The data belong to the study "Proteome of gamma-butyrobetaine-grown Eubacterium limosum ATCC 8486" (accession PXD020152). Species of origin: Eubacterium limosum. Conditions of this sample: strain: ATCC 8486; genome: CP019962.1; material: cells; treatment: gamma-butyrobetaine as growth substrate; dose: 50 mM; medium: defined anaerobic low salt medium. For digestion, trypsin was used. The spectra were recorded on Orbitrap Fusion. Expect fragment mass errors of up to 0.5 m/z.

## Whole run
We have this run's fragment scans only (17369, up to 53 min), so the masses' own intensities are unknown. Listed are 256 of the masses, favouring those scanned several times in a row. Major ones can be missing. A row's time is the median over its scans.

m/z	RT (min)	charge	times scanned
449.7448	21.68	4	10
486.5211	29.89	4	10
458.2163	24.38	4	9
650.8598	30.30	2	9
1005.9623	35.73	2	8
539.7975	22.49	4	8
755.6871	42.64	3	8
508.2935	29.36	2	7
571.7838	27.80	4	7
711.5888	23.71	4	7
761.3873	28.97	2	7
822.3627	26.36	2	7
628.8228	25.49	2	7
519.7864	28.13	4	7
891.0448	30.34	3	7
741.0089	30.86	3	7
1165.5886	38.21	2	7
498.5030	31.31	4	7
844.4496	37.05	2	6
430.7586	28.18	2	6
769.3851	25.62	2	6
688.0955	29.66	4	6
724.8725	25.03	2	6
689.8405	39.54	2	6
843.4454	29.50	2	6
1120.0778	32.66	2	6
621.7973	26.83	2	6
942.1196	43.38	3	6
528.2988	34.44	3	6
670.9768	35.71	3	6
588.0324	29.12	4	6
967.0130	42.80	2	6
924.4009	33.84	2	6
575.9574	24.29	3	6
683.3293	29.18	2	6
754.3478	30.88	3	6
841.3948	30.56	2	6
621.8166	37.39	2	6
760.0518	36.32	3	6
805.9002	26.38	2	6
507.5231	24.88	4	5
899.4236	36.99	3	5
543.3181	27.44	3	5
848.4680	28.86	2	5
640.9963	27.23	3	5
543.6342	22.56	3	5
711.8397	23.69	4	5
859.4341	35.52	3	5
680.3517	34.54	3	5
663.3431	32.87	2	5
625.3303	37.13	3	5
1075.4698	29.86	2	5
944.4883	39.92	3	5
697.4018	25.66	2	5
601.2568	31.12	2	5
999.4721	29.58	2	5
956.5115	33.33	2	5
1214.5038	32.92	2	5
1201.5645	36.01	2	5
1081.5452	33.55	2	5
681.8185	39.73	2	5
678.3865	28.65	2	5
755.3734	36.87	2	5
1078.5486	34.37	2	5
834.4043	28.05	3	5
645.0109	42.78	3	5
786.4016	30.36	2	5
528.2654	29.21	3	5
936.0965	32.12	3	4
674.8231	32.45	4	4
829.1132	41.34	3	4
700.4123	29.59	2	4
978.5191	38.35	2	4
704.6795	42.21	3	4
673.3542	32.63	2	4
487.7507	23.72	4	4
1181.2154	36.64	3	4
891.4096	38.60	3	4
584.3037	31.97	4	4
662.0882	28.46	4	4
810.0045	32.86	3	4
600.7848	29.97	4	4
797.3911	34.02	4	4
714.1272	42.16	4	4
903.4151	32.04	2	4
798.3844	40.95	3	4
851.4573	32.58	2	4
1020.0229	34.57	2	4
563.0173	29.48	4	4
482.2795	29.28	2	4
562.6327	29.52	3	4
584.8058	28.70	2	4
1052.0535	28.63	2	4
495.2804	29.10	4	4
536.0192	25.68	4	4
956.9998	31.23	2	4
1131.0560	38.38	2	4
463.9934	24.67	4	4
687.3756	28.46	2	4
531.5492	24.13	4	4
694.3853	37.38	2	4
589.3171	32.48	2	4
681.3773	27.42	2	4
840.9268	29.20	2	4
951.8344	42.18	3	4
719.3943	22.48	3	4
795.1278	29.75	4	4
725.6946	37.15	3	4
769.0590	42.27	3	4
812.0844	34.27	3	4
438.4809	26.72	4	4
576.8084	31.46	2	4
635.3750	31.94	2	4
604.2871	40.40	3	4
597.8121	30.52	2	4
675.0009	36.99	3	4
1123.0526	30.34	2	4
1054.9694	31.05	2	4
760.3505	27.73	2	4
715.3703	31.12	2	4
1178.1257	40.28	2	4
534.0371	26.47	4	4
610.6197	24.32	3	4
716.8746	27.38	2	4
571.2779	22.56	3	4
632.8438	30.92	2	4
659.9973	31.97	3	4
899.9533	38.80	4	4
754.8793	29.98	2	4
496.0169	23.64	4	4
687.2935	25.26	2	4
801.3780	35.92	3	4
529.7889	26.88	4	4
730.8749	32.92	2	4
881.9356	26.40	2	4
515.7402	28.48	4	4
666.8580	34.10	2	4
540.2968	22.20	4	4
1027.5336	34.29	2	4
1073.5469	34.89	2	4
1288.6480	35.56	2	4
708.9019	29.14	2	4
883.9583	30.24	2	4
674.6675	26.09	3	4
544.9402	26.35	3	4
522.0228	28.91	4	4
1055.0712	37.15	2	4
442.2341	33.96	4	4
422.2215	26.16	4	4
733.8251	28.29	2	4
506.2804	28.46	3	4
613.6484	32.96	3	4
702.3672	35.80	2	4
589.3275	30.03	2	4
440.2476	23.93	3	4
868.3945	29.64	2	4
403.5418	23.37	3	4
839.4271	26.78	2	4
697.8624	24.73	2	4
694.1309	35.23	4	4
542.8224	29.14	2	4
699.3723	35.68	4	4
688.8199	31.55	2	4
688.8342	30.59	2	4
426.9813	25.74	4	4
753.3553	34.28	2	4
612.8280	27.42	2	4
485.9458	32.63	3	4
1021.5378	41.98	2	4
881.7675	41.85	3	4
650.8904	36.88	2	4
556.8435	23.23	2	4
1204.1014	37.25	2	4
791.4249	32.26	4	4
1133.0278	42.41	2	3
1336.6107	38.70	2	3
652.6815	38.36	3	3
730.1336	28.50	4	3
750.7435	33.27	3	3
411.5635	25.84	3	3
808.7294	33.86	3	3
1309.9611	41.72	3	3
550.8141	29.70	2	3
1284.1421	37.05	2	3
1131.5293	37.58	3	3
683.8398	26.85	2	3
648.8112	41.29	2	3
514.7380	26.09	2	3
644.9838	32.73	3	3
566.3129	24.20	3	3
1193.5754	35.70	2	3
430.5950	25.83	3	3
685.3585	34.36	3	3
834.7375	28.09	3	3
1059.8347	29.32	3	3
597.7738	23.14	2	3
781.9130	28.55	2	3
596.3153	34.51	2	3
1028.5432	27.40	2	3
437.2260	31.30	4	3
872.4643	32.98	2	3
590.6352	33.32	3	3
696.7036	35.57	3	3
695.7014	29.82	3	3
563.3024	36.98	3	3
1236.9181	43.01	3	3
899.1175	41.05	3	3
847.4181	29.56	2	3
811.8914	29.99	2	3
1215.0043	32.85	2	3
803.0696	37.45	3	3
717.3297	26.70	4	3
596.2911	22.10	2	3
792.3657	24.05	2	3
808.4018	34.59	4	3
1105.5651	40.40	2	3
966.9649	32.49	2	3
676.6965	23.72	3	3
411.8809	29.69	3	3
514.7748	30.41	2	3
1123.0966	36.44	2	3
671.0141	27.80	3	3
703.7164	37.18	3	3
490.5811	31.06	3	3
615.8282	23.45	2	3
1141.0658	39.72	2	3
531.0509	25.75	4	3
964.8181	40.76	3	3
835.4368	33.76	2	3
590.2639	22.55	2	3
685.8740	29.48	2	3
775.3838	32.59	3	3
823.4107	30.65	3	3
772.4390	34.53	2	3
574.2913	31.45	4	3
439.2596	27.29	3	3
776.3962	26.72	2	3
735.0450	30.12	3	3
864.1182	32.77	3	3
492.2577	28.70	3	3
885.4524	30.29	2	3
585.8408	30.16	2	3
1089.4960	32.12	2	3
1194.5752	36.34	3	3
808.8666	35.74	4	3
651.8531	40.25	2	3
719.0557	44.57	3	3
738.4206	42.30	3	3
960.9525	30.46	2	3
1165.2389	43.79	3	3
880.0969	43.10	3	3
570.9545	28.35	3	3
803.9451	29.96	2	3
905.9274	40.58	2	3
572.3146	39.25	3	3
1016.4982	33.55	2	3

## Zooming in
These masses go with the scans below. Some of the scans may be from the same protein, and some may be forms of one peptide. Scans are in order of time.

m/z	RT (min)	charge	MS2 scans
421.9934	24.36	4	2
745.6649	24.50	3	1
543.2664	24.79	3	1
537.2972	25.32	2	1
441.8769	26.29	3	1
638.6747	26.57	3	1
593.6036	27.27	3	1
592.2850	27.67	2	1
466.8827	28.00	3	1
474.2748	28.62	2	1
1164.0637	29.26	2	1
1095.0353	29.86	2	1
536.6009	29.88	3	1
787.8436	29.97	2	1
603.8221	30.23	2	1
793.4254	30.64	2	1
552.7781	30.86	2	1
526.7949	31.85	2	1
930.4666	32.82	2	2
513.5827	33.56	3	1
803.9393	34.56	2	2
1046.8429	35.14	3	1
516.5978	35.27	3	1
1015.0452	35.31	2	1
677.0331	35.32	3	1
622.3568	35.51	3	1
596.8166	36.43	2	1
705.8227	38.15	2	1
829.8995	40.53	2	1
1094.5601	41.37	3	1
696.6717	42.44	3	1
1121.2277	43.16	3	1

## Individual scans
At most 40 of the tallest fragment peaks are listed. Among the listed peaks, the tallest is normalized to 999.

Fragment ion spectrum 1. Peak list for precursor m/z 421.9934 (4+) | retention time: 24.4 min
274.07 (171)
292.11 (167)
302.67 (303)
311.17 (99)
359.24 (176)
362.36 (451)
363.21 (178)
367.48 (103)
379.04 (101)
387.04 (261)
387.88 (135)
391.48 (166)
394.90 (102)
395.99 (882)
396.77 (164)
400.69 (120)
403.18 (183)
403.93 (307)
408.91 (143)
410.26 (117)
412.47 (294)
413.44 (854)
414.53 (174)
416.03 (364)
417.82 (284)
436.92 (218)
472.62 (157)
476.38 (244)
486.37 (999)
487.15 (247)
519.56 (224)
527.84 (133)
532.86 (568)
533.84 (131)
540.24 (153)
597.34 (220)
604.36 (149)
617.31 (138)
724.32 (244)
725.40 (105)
Likeliest peptide: KLHIEIVQPSHEVR 99%
Interpreted peaks: y2 274.07 | b5++ 311.17 | y3 403.18 | y8++ 476.38 | y9++ 532.86 | y4 540.24 | y10++ 597.34 | y6 724.32 | y6 isotope 725.40

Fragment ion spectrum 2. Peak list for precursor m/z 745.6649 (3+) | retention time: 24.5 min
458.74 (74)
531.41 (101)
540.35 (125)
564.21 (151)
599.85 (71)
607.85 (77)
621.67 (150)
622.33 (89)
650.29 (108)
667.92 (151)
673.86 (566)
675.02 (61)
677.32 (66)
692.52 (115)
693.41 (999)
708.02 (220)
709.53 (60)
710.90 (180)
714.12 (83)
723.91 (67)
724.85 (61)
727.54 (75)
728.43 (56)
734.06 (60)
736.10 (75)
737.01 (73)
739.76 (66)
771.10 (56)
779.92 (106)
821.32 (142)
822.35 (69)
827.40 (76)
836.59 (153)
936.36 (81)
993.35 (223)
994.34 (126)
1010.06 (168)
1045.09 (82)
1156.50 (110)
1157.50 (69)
Likeliest peptide: TDPNHHLTYYGDGSLGC[+57.0215]AEK 99%
Interpreted peaks: b8++ 458.74 | b9++ 540.35 | y5 564.21 | b10++ 621.67 | b11++ 650.29 | y18+++ 673.86 | y6 677.32 | b12++ 708.02 | y13++ 710.90 | parent-H2O+++ 739.76 | b14++ 779.92 | y8 821.32 | y8 isotope 822.35 | b15++ 836.59 | y9 936.36 | y10 993.35 | y10 isotope 994.34 | y18++ 1010.06 | b19++ 1045.09 | y11 1156.50 | y11 isotope 1157.50

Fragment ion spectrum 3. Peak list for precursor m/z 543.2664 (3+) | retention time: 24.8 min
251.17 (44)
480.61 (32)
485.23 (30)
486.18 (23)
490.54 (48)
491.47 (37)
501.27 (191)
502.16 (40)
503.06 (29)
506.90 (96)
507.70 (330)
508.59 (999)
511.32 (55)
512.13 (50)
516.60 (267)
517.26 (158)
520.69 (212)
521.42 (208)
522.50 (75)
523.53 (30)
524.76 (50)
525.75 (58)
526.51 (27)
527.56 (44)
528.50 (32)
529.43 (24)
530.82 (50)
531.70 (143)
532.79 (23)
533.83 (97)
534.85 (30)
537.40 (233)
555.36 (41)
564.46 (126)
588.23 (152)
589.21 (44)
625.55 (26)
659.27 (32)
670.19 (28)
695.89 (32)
Likeliest peptide: HAFEALADNASPAASR 90%
Interpreted peaks: y5 501.27 | y5 isotope 502.16 | b10++ 520.69 | b11++ 564.46 | y6 588.23 | y6 isotope 589.21 | y7 659.27

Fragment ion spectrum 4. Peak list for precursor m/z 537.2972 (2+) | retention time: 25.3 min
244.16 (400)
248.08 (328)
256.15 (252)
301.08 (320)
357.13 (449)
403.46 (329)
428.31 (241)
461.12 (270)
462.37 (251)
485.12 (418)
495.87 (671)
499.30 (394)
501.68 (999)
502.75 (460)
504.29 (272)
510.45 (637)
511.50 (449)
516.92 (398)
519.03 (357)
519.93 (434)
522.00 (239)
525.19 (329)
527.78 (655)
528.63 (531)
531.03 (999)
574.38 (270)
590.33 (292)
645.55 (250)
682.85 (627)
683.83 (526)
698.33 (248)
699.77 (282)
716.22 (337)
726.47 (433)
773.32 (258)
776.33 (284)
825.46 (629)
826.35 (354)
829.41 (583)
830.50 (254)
Likeliest peptide: SC[+57.0215]VQVAALPK at M+1 99%
Interpreted peaks: y2 244.16 | b2 248.08 | y3 357.13 | y4 428.31 | y5 499.30 | parent-H2O++ 527.78 | b5 574.38 | b7-H2O 698.33 | b7 716.22 | y7 726.47 | y8 825.46 | y8 isotope 826.35 | b8 829.41 | b8 isotope 830.50

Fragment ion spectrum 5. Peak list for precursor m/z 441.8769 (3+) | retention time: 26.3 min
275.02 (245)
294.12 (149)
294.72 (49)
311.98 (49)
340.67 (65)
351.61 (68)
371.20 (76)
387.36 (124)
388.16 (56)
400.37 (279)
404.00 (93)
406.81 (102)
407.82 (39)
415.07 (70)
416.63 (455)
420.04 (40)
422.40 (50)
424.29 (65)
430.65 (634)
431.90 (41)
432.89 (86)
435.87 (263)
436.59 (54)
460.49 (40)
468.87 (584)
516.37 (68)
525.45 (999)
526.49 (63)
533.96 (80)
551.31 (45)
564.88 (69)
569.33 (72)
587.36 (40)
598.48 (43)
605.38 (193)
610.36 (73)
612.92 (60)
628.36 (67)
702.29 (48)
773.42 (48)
Likeliest peptide: NC[+57.0215]LYADGFHVK 99%
Interpreted peaks: b2 275.02 | y5++ 294.12 | y7++ 387.36 | y10+++ 404.00 | parent-H2O+++ 435.87 | y8++ 468.87 | y9++ 525.45 | b4 551.31 | y5 587.36 | y10++ 605.38 | y6 702.29 | y7 773.42

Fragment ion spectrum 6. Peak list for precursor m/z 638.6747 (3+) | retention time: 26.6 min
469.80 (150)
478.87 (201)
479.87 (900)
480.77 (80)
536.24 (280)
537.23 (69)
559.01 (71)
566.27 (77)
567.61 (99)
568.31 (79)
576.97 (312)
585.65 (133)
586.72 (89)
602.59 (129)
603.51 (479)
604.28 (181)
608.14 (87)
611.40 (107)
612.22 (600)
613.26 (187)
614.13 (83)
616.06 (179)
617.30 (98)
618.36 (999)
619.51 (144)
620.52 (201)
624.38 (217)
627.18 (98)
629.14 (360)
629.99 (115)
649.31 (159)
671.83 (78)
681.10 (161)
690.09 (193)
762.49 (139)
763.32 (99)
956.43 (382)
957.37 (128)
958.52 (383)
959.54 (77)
Likeliest peptide: IHSSSGTTGQPVIIPYTR 60%
Interpreted peaks: b10-H2O++ 469.80 | b10++ 478.87 | y8++ 479.87 | y4 536.24 | y4 isotope 537.23 | b12++ 576.97 | b13-H2O++ 624.38 | y5 649.31 | b14++ 690.09 | y6 762.49 | b10 956.43 | b10 isotope 957.37 | y8 958.52 | y8 isotope 959.54

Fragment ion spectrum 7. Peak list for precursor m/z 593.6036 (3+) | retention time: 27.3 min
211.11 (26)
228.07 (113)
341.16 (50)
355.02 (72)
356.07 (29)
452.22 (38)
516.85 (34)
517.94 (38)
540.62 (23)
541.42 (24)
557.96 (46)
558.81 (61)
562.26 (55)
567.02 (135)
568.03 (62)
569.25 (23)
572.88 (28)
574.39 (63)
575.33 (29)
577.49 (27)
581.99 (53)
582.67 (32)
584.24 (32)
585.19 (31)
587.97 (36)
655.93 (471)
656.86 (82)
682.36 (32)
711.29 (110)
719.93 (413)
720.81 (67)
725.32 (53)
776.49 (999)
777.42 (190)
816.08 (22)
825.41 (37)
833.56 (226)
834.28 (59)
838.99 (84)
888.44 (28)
Likeliest peptide: INIQYDALC[+57.0215]SEC[+57.0215]HR 90%
Interpreted peaks: b2-NH3 211.11 | b2 228.07 | b3 341.16 | b4-NH3 452.22 | y8++ 516.85 | y9++ 574.39 | y4-NH3 584.24 | y10++ 655.93 | y11++ 719.93 | y12++ 776.49 | y13++ 833.56

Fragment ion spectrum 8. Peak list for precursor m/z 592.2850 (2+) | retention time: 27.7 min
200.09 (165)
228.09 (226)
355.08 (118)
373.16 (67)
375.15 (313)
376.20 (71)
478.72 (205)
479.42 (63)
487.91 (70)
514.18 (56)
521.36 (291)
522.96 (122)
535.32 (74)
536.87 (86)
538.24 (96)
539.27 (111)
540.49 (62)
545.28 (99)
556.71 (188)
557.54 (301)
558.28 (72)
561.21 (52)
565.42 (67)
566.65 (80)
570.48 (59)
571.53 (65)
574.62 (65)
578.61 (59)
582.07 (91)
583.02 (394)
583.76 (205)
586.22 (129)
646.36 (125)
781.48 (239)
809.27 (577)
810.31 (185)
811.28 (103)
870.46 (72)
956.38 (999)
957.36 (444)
Likeliest peptide: NLFYTGDPEK 99%
Interpreted peaks: a2 200.09 | b2 228.09 | y3-H2O 355.08 | y3 373.16 | b3 375.15 | b3 isotope 376.20 | y8++ 478.72 | y9++ 535.32 | b4 538.24 | y5 545.28 | parent-H2O++ 583.02 | y6 646.36 | y7 809.27 | y7 isotope 810.31 | y8 956.38 | y8 isotope 957.36

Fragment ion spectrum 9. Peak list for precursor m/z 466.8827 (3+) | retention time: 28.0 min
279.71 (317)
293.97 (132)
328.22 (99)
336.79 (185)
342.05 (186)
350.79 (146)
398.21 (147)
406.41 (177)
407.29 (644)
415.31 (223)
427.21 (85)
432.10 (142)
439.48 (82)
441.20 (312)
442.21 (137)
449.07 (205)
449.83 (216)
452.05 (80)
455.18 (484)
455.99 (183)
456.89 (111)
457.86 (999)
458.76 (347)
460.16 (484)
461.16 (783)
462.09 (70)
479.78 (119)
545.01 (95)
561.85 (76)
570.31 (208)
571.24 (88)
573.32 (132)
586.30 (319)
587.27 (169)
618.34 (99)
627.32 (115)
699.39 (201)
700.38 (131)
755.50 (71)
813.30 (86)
Likeliest peptide: YHDGINEEFFK 99%
Interpreted peaks: b5++ 293.97 | b6++ 350.79 | b3-H2O or y6-H2O++ 398.21 | y6++ 407.29 | b7++ 415.31 | y3 441.20 | b4-H2O 455.18 | b4-H2O isotope 455.99 | parent-H2O+++ 461.16 | b8++ 479.78 | y4 570.31 | y4 isotope 571.24 | b5 586.30 | y5 699.39 | y6 813.30

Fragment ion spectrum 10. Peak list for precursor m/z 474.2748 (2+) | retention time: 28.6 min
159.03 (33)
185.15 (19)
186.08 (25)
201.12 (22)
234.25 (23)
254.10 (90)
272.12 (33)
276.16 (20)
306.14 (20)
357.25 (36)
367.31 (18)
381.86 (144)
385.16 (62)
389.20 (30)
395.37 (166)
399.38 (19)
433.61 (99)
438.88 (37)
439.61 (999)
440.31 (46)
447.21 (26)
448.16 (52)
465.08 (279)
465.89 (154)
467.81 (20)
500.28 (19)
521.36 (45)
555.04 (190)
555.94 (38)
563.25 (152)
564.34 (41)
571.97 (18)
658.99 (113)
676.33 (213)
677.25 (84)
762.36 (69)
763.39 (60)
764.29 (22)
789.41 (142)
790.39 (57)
Likeliest peptide: ASLIDTLSK 99%
Interpreted peaks: b2 159.03 | b3-H2O 254.10 | b3 272.12 | a4 357.25 | b4 385.16 | y7++ 395.37 | y8++ 438.88 | y4 448.16 | parent-H2O++ 465.08 | b5 500.28 | y5 563.25 | y5 isotope 564.34 | y6 676.33 | y6 isotope 677.25 | y7 789.41 | y7 isotope 790.39

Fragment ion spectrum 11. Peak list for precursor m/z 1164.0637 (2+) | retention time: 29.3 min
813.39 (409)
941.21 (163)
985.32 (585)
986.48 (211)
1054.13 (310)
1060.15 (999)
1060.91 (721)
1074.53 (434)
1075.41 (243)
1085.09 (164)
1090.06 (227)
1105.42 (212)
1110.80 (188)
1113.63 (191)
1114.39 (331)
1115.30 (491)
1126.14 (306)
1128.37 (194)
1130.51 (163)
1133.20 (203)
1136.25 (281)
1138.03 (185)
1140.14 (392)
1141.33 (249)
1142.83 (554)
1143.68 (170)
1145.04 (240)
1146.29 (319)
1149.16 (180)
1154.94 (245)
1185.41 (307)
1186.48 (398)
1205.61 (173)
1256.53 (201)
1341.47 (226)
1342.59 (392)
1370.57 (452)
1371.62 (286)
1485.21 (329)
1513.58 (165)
Likeliest peptide: none found

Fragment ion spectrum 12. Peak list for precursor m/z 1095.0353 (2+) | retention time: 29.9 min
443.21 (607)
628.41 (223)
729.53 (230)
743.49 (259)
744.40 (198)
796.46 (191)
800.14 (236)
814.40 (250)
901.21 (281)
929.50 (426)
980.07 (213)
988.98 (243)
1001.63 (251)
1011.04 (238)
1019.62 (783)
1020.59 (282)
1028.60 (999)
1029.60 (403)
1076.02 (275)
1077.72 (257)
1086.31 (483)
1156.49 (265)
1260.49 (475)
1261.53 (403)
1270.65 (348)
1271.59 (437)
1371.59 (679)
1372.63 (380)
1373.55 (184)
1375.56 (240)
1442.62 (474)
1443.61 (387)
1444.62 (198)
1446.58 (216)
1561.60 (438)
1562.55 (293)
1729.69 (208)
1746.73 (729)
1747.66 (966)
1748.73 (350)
Likeliest peptide: AVMC[+57.0215]ATLATNQVDADGKPIVD 99%
Interpreted peaks: y4 443.21 | y6 628.41 | y7 743.49 | y8 814.40 | b9-H2O 901.21 | y9 929.50 | y10 or b20++ 1028.60 | parent-H2O++ 1086.31 | y11 1156.49 | b12 1260.49 | b12 isotope 1261.53 | y12 1270.65 | y13 1371.59 | y13 isotope 1372.63 | b13 1375.56 | y14 1442.62 | y14 isotope 1443.61 | b14 1446.58 | b15 1561.60 | b15 isotope 1562.55 | b17-NH3 1729.69 | b17 1746.73 | b17 isotope 1747.66

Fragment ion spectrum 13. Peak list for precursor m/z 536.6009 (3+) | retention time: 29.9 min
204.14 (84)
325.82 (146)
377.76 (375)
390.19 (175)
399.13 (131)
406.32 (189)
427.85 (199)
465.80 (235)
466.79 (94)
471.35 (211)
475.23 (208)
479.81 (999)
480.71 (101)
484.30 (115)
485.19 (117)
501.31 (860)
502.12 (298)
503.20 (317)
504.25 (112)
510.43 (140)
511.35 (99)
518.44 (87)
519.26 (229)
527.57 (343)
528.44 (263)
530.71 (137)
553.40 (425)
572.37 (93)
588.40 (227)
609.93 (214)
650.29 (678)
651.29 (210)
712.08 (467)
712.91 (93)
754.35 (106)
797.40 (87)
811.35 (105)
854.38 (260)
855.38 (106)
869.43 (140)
Likeliest peptide: LHPDYQGFFINEK 90%
Interpreted peaks: y5++ 325.82 | b6++ 377.76 | y3 390.19 | y6++ 399.13 | b7++ 406.32 | y7++ 427.85 | b8++ 479.81 | y4-H2O 485.19 | y4 503.20 | y4 isotope 504.25 | parent-H2O+++ 530.71 | b9++ 553.40 | b10++ 609.93 | y5 650.29 | y5 isotope 651.29 | b6 754.35 | y6 797.40 | b7 811.35 | y7 854.38 | y7 isotope 855.38

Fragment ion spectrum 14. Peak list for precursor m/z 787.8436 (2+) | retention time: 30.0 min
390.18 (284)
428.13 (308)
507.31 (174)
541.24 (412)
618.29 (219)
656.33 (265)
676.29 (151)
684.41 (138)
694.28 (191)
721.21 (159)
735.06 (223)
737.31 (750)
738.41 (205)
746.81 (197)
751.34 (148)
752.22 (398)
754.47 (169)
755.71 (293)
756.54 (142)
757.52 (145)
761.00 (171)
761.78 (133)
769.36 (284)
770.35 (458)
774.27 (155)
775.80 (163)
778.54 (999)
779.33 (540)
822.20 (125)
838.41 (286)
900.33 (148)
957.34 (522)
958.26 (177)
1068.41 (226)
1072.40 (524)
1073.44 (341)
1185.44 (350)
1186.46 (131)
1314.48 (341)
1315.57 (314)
Likeliest peptide: unidentified

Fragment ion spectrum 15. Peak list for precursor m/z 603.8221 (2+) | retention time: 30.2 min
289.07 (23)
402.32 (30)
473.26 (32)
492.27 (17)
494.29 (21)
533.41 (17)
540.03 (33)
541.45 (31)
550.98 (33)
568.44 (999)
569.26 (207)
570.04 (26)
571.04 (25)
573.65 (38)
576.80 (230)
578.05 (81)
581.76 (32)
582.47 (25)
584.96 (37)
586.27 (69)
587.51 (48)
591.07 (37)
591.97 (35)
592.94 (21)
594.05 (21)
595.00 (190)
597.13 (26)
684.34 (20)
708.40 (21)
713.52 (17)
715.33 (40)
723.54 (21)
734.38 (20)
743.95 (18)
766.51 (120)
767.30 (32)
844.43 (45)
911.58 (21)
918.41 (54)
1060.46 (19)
Likeliest peptide: GASFEIEAIAAK 99%
Interpreted peaks: y3 289.07 | y4 402.32 | y5 473.26 | parent-H2O++ 595.00 | y7 715.33 | b7 734.38 | y8 844.43 | b9 918.41

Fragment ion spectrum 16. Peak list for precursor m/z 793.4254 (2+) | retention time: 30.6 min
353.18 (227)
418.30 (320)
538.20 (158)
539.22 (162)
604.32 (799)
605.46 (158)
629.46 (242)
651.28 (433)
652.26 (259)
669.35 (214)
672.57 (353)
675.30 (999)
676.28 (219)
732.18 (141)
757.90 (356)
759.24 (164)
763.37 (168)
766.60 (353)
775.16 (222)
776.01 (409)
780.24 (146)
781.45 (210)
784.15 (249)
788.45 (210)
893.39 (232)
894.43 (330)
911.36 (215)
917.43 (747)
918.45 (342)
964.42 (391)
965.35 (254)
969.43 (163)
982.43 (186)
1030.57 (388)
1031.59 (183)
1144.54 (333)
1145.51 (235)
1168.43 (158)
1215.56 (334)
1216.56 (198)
Likeliest peptide: ELQANLEIAGESIAK 99%
Interpreted peaks: b3-H2O 353.18 | y4 418.30 | b5-H2O 538.20 | b5-NH3 539.22 | y6 604.32 | y6 isotope 605.46 | b6-H2O 651.28 | b6 669.35 | y13++ 672.57 | y7 675.30 | y7 isotope 676.28 | b7-H2O 780.24 | y8 788.45 | b8-H2O 893.39 | b8-NH3 894.43 | b8 911.36 | y9 917.43 | y9 isotope 918.45 | b9-H2O 964.42 | b9-H2O isotope 965.35 | b9 982.43 | y10 1030.57 | y10 isotope 1031.59 | y11 1144.54 | y11 isotope 1145.51 | b11 1168.43 | y12 1215.56 | y12 isotope 1216.56

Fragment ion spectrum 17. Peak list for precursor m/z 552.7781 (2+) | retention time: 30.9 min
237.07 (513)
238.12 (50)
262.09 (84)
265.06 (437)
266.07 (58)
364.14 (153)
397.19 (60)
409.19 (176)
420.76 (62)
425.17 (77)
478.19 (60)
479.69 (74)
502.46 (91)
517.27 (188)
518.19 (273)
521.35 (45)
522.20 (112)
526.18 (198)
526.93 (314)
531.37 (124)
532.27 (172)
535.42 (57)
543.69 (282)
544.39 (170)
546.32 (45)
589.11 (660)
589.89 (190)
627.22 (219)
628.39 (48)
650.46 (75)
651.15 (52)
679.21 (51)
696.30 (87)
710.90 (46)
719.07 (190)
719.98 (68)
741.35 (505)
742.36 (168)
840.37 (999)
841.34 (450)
Likeliest peptide: TYVNAFFSR 99%
Interpreted peaks: a2 237.07 | y2 262.09 | b2 265.06 | b3 364.14 | y3 409.19 | y7++ 420.76 | b4 478.19 | y8++ 502.46 | b5-NH3 532.27 | parent-H2O++ 543.69 | y5 627.22 | y5 isotope 628.39 | b6-NH3 679.21 | b6 696.30 | y6 741.35 | y6 isotope 742.36 | y7 840.37 | y7 isotope 841.34

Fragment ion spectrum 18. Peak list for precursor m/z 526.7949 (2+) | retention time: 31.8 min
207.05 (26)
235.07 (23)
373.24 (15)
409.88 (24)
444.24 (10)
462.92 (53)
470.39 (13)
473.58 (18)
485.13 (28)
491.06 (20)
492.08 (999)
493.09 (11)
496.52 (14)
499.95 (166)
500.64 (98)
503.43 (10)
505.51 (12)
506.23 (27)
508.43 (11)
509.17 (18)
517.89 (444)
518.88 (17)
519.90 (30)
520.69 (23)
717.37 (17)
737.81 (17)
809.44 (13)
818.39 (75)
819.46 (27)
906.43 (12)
Likeliest peptide: SFTC[+57.0215]LAILK 99%
Interpreted peaks: a2 207.05 | b2 235.07 | y3 373.24 | y7++ 409.88 | parent-H2O++ 517.89 | y7 818.39 | y7 isotope 819.46 | b8 906.43

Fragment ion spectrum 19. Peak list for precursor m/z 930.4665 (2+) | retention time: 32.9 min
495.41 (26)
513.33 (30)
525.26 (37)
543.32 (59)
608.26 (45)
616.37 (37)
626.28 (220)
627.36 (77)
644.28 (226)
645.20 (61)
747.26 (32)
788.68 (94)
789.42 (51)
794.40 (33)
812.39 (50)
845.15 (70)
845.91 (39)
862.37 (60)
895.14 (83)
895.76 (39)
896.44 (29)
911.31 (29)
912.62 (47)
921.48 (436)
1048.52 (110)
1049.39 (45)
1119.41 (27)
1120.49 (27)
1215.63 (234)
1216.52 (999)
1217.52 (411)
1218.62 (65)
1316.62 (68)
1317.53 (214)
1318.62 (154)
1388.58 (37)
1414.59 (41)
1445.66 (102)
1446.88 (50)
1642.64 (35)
Likeliest peptide: no reliable match

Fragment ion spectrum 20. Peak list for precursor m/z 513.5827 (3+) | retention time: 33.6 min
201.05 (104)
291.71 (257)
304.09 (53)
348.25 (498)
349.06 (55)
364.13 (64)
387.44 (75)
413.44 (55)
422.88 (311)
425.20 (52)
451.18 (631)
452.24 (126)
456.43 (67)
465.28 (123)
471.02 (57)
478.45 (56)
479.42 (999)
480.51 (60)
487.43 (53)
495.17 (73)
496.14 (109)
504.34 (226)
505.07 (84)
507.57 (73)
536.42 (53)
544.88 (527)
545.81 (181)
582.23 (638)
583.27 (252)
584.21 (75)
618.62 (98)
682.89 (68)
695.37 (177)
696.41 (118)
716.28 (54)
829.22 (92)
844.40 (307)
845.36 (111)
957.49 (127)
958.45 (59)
Likeliest peptide: KDVEDWAIMFER 99%
Interpreted peaks: y4++ 291.71 | y2 304.09 | y5++ 348.25 | b6++ 387.44 | b7++ 422.88 | y3 451.18 | y3 isotope 452.24 | b8++ 479.42 | parent-H2O+++ 507.57 | b9++ 544.88 | y4 582.23 | y4 isotope 583.27 | b10++ 618.62 | b11++ 682.89 | y5 695.37 | b7 844.40 | b7 isotope 845.36 | b8 957.49 | b8 isotope 958.45

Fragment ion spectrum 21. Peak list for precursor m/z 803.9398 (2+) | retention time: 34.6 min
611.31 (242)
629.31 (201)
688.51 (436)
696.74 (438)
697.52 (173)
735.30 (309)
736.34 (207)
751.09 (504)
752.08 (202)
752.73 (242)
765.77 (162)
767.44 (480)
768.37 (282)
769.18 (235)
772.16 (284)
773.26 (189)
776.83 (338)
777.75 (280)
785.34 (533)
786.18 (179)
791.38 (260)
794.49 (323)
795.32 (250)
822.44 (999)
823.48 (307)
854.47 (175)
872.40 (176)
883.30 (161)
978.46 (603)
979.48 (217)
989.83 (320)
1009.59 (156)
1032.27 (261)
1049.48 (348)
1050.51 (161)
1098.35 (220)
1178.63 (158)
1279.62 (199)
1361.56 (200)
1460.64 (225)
Likeliest peptide: TILTEAGVSFENVVK 99%
Interpreted peaks: b6-H2O 611.31 | b6 629.31 | y13++ 696.74 | y6 735.30 | b8-H2O 767.44 | b8-H2O isotope 768.37 | b8 785.34 | b8 isotope 786.18 | parent-H2O++ 794.49 | y7 822.44 | y7 isotope 823.48 | b9-H2O 854.47 | b9 872.40 | y9 978.46 | y9 isotope 979.48 | y10 1049.48 | y10 isotope 1050.51 | y11 1178.63 | y12 1279.62 | b13 1361.56 | b14 1460.64

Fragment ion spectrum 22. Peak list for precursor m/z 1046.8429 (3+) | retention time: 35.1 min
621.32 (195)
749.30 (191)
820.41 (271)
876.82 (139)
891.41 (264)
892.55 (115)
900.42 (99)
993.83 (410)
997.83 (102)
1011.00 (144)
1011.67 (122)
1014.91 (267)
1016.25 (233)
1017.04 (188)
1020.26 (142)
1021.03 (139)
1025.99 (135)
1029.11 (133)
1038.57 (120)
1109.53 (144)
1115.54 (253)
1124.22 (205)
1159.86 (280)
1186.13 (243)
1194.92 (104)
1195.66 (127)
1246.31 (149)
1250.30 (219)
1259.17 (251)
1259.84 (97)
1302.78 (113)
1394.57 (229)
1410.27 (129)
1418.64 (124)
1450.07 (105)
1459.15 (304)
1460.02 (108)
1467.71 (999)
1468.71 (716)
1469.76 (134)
Likeliest peptide: not identified

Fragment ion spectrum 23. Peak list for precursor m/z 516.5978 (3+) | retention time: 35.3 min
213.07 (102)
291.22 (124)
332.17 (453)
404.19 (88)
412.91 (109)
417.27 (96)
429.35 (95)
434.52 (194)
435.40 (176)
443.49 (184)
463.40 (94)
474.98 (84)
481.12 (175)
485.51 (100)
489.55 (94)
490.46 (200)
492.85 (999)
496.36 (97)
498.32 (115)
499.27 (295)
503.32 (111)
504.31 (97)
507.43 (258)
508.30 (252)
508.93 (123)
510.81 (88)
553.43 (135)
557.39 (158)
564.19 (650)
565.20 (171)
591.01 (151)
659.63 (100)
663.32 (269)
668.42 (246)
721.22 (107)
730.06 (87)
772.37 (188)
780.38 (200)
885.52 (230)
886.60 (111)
Likeliest peptide: VLFPEEGLVEEMR 99%
Interpreted peaks: b2 213.07 | a3 or y5++ 332.17 | y7++ or y3-H2O 417.27 | b8++ 443.49 | b9++ 492.85 | parent-H2O+++ 510.81 | b10++ 557.39 | y4 564.19 | y4 isotope 565.20 | y5 663.32 | y11++ 668.42 | b7 772.37 | b8 885.52 | b8 isotope 886.60

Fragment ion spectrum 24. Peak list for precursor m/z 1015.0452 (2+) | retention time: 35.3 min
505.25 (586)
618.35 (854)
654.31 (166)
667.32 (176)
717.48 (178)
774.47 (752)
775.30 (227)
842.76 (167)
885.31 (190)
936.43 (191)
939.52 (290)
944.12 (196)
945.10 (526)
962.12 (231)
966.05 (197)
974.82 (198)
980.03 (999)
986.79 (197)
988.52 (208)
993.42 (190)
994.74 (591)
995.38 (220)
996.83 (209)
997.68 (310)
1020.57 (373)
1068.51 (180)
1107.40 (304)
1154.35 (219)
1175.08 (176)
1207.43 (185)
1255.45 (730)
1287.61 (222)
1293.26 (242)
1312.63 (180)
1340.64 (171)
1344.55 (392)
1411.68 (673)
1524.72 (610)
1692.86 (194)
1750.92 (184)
Likeliest peptide: LTEEVLEAEQLGVLSVGSR 90%
Interpreted peaks: y5 505.25 | y6 618.35 | b6-H2O 667.32 | y7 717.48 | y8 774.47 | y8 isotope 775.30 | b8 885.31 | b11 1255.45 | b12 1312.63 | y13 1344.55 | b13 1411.68 | b14 1524.72 | b16-H2O 1692.86 | b17-NH3 1750.92

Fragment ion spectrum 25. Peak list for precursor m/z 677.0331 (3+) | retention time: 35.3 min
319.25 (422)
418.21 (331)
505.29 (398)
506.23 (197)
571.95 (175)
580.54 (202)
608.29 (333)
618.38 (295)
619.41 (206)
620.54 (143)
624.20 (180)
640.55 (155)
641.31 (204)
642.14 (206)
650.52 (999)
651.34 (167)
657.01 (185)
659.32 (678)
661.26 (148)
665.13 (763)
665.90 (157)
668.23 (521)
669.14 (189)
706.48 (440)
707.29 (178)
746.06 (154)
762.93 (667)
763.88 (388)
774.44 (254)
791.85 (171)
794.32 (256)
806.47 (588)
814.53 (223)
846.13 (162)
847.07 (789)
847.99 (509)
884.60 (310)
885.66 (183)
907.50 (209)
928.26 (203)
The same neutral mass as scan 24, in a different charge state and at about the same time. The peaks in common include scan 24's y5, y6 and y8.
Likeliest peptide: LTEEVLEAEQLGVLSVGSR 99%
Interpreted peaks: y3 319.25 | y4 418.21 | y5 505.29 | b10++ 571.95 | y12++ 608.29 | y6 618.38 | b12++ 657.01 | b13++ 706.48 | b14++ 762.93 | y8 774.44 | b15++ 806.47 | b7 814.53 | b16-H2O++ 847.07 | b17++ 884.60 | b18++ 928.26

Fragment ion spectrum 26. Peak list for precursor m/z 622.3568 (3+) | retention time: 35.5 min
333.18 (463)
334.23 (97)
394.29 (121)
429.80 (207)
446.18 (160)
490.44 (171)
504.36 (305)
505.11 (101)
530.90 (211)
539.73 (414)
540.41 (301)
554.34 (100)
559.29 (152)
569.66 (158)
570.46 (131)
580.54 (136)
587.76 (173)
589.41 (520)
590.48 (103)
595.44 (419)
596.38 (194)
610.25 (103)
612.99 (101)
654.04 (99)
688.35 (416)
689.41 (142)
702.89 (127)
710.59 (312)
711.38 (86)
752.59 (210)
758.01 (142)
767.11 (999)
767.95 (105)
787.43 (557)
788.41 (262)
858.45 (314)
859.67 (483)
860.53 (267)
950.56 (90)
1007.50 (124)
Likeliest peptide: KSPIQAPDGLAVELLWK 99%
Interpreted peaks: y2 333.18 | y6++ 394.29 | y7++ 429.80 | y3 446.18 | b10++ 504.36 | b11-H2O++ 530.90 | b11++ 539.73 | b5 554.34 | y4 559.29 | b12++ 589.41 | b13++ 654.04 | y5 688.35 | y5 isotope 689.41 | b14++ 710.59 | b15-H2O++ 758.01 | b15++ 767.11 | y6 787.43 | y6 isotope 788.41 | y7 858.45 | b10 1007.50

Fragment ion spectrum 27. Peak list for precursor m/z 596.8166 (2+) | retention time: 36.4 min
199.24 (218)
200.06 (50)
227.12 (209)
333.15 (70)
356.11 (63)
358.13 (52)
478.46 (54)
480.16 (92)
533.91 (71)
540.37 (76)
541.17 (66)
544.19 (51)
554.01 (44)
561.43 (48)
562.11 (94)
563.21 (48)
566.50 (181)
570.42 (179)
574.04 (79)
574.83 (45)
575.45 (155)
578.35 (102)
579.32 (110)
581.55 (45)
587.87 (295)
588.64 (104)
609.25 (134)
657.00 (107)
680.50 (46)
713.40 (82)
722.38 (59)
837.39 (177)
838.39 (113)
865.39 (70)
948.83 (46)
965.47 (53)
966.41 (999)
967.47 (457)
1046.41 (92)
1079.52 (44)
Likeliest peptide: LLEDLEFWK 99%
Interpreted peaks: a2 199.24 | b2 227.12 | y2 333.15 | b3 356.11 | y3 480.16 | y8++ 540.37 | parent-H2O++ 587.87 | y4 609.25 | b6 713.40 | y5 722.38 | y6 837.39 | y6 isotope 838.39 | y7 966.41 | y7 isotope 967.47 | b8 1046.41 | y8 1079.52

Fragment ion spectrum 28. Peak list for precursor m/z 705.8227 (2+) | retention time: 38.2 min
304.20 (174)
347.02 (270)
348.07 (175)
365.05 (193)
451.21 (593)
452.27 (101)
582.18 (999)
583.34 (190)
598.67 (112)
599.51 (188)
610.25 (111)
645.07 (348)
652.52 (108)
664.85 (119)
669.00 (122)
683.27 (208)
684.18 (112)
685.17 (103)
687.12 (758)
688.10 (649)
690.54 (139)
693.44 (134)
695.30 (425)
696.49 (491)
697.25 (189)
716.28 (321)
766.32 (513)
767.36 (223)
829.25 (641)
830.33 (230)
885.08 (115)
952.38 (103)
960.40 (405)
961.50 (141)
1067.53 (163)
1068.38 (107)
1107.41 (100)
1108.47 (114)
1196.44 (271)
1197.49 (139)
Relative to scan 20, this peptide measures about 128.10 Da lighter. Recurring here: that scan's y2, y3, y4 and y5. Moved by the same mass: scan 20's b7 to 716.28 (b6 here), b8 to 829.25 (b7 here).
Likeliest peptide: DVEDWAIMFER 99%
Interpreted peaks: y2 304.20 | y3 451.21 | y3 isotope 452.27 | y4 582.18 | y4 isotope 583.34 | y9++ 598.67 | b5 645.07 | y5 695.30 | parent-H2O++ 696.49 | b6 716.28 | y6 766.32 | y6 isotope 767.36 | b7 829.25 | b7 isotope 830.33 | y7 952.38 | b8 960.40 | b8 isotope 961.50 | y8 1067.53 | y8 isotope 1068.38 | b9 1107.41 | y9 1196.44 | y9 isotope 1197.49

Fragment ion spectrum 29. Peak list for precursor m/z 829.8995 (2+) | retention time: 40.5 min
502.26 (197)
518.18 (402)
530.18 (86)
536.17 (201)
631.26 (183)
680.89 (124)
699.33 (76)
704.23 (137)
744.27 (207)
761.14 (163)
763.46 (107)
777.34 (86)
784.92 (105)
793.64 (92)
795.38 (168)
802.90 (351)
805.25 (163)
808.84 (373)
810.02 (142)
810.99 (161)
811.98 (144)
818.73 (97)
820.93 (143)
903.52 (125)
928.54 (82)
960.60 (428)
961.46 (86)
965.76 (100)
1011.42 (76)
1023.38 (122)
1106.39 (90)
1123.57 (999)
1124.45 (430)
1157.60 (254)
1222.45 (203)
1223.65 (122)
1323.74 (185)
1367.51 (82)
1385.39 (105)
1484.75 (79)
Likeliest peptide: N[+0.9840]GYTVYESIEDLVR 95%
Interpreted peaks: y4 502.26 | b5-H2O 518.18 | b5 536.17 | y5 631.26 | b6 699.33 | y6 744.27 | y13-H2O++ 763.46 | parent-H2O++ 820.93 | y8 960.60 | y8 isotope 961.46 | b9-NH3 1011.42 | y9 1123.57 | y9 isotope 1124.45 | b10 1157.60 | y10 1222.45 | y11 1323.74 | b12-H2O 1367.51 | b12 1385.39 | b13 1484.75

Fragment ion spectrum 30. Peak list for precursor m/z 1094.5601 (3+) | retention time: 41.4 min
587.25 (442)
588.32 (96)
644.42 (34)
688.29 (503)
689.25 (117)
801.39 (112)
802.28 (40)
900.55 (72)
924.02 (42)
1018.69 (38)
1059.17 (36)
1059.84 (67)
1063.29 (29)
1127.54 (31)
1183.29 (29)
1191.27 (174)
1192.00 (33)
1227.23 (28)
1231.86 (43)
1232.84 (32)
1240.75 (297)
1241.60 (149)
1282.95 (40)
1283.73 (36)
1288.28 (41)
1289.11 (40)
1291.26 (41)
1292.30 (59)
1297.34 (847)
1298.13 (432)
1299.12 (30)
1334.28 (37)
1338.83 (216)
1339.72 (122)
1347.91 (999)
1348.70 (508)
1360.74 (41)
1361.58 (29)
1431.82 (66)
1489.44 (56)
Likeliest peptide: no reliable match

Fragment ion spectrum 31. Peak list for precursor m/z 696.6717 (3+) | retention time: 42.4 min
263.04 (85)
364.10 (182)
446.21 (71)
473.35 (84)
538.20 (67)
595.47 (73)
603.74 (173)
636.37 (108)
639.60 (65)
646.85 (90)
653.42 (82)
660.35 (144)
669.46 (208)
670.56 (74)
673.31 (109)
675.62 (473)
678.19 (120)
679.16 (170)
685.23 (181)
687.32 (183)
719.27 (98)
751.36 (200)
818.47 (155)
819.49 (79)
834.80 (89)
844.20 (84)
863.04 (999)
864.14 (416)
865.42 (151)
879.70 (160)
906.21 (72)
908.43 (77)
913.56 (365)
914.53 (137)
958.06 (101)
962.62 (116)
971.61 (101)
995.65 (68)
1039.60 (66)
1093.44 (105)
Likeliest peptide: DFTPEEINFMLDYAAALK 90%
Interpreted peaks: b2 263.04 | b3 364.10 | y5 473.35 | b9-H2O++ 538.20 | b10-H2O++ 603.74 | y6 636.37 | b11-H2O++ 660.35 | b11++ 669.46 | y12++ 685.23 | b6 719.27 | y7 751.36 | b14-H2O++ 834.80 | b14++ 844.20 | y15++ 863.04 | b15++ 879.70 | y16++ 913.56 | b17-H2O++ 962.62 | b17++ 971.61 | y9 995.65 | b9 1093.44

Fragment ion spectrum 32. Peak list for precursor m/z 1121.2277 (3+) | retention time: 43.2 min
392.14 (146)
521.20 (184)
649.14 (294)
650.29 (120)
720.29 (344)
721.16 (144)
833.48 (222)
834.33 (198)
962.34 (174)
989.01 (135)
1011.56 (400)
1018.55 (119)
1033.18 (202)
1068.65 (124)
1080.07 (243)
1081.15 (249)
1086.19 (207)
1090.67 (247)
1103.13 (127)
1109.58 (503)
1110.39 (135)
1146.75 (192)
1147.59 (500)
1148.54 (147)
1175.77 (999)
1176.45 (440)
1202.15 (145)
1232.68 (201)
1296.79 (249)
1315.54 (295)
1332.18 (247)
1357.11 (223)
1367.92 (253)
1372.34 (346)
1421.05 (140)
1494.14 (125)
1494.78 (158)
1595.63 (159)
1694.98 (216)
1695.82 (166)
Likeliest peptide: IVVDTVAAELGLDEAVVGDLAYNAELAQEGC[+57.0215]R at M+1 98%
Interpreted peaks: y3 392.14 | y4 521.20 | y5 649.14 | y5 isotope 650.29 | y6 720.29 | y6 isotope 721.16 | y7 833.48 | y8 962.34 | b10 1011.56 | y19++ 1033.18 | b11 1068.65 | y20++ 1090.67 | y10 1147.59 | y10 isotope 1148.54 | y22++ 1175.77 | b13 or y24++ 1296.79 | y25++ 1332.18 | b27++ 1357.11 | y26++ 1367.92 | b28++ 1421.05 | y13 1494.78 | b16 1595.63 | b17 1694.98 | b17 isotope 1695.82

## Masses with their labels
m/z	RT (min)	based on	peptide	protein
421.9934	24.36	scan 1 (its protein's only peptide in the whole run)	KLHIEIVQPSHEVR	Transcriptional regulator (A0AAC9QRJ7) (rests on one peptide)
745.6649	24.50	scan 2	TDPNHHLTYYGDGSLGC[+57.0215]AEK	Amidohydrolase family protein (A0ABT5UJ80)
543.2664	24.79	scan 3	HAFEALADNASPAASR	Formate C-acetyltransferase/glycerol dehydratase family glycyl radical enzyme (A0AAC9QSK9)
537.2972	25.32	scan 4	SC[+57.0215]VQVAALPK at M+1	RidA family protein (A0ABT5UM60)
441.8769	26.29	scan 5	NC[+57.0215]LYADGFHVK	Uncharacterized protein (A0AAC9QV90)
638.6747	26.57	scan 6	IHSSSGTTGQPVIIPYTR (uncertain)	Phenylacetate-coenzyme A ligase (A0AAC9W1W8), if the peptide is right
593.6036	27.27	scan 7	INIQYDALC[+57.0215]SEC[+57.0215]HR	Uncharacterized protein (A0AAC9QV90)
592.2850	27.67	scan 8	NLFYTGDPEK	Uncharacterized protein (A0AAC9QV90)
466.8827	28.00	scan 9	YHDGINEEFFK	Formate C-acetyltransferase/glycerol dehydratase family glycyl radical enzyme (A0AAC9QSK9)
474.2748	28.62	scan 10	ASLIDTLSK	Uncharacterized protein (A0AAC9QV90)
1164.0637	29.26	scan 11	unassigned	-
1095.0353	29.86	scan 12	AVMC[+57.0215]ATLATNQVDADGKPIVD	Ornithine carbamoyltransferase (A0AAC9QR83)
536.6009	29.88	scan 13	LHPDYQGFFINEK	Amidohydrolase family protein (A0ABT5UJ80)
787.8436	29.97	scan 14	unassigned	-
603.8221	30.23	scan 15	GASFEIEAIAAK	RidA family protein (A0ABT5UM60)
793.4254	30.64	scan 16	ELQANLEIAGESIAK	Uncharacterized protein (A0AAC9QV90)
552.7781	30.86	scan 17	TYVNAFFSR	Uncharacterized protein (A0AAC9QV90)
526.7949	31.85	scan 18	SFTC[+57.0215]LAILK	Beta-lactamase-related domain-containing protein (A0AAC9W1Q7)
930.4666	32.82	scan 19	unassigned	-
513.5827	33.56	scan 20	KDVEDWAIMFER	Phenylacetate-coenzyme A ligase (A0AAC9W1W8)
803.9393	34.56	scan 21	TILTEAGVSFENVVK	RidA family protein (A0ABT5UM60)
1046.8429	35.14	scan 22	unassigned	-
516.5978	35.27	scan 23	VLFPEEGLVEEMR	Ornithine carbamoyltransferase (A0AAC9QR83)
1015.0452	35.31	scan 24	LTEEVLEAEQLGVLSVGSR	Formate C-acetyltransferase/glycerol dehydratase family glycyl radical enzyme (A0AAC9QSK9)
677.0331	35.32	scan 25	LTEEVLEAEQLGVLSVGSR	Formate C-acetyltransferase/glycerol dehydratase family glycyl radical enzyme (A0AAC9QSK9)
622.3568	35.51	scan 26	KSPIQAPDGLAVELLWK	Uncharacterized protein (A0AAC9QV90)
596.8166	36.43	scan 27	LLEDLEFWK	Formate C-acetyltransferase/glycerol dehydratase family glycyl radical enzyme (A0AAC9QSK9)
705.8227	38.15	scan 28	DVEDWAIMFER	Phenylacetate-coenzyme A ligase (A0AAC9W1W8)
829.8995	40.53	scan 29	N[+0.9840]GYTVYESIEDLVR	proC
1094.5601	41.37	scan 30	unassigned	-
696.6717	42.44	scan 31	DFTPEEINFMLDYAAALK	Ornithine carbamoyltransferase (A0AAC9QR83)
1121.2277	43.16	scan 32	IVVDTVAAELGLDEAVVGDLAYNAELAQEGC[+57.0215]R at M+1	Beta-lactamase-related domain-containing protein (A0AAC9W1Q7)

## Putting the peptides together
- Scans 2 and 13: 2 peptides of Amidohydrolase family protein (PTZ04_01675, A0ABT5UJ80). These scans cover residues 25-44 and 113-125 of its 268 residues.
- Scans 3, 9, 24, 25 and 27: 4 peptides of Formate C-acetyltransferase/glycerol dehydratase family glycyl radical enzyme (B2M23_04510, A0AAC9QSK9). These scans cover residues 117-125, 137-155, 380-390 and 663-678 of its 791 residues.
- Scans 4, 15 and 21: 3 peptides of RidA family protein (PTZ04_07055, A0ABT5UM60). These scans cover residues 60-74 and 104-125 of its 125 residues.
- Scans 5, 7, 8, 10, 16, 17 and 26: 7 peptides of Uncharacterized protein (B2M23_12390, A0AAC9QV90). These scans cover residues 26-39, 168-176, 217-226, 308-324, 348-358, 547-561 and 570-578 of its 701 residues.
- Scans 12, 23 and 31: 3 peptides of Ornithine carbamoyltransferase (B2M23_00890, A0AAC9QR83). These scans cover residues 15-32, 188-200 and 321-341 of its 341 residues.
- Scans 18 and 32: 2 peptides of Beta-lactamase-related domain-containing protein (B2M23_00515, A0AAC9W1Q7). These scans cover residues 65-73 and 120-151 of its 464 residues.
- Scans 20 and 28: 2 peptides of Phenylacetate-coenzyme A ligase (B2M23_02320, A0AAC9W1W8). These scans cover residues 91-102 of its 411 residues. Scan 6 may belong here too.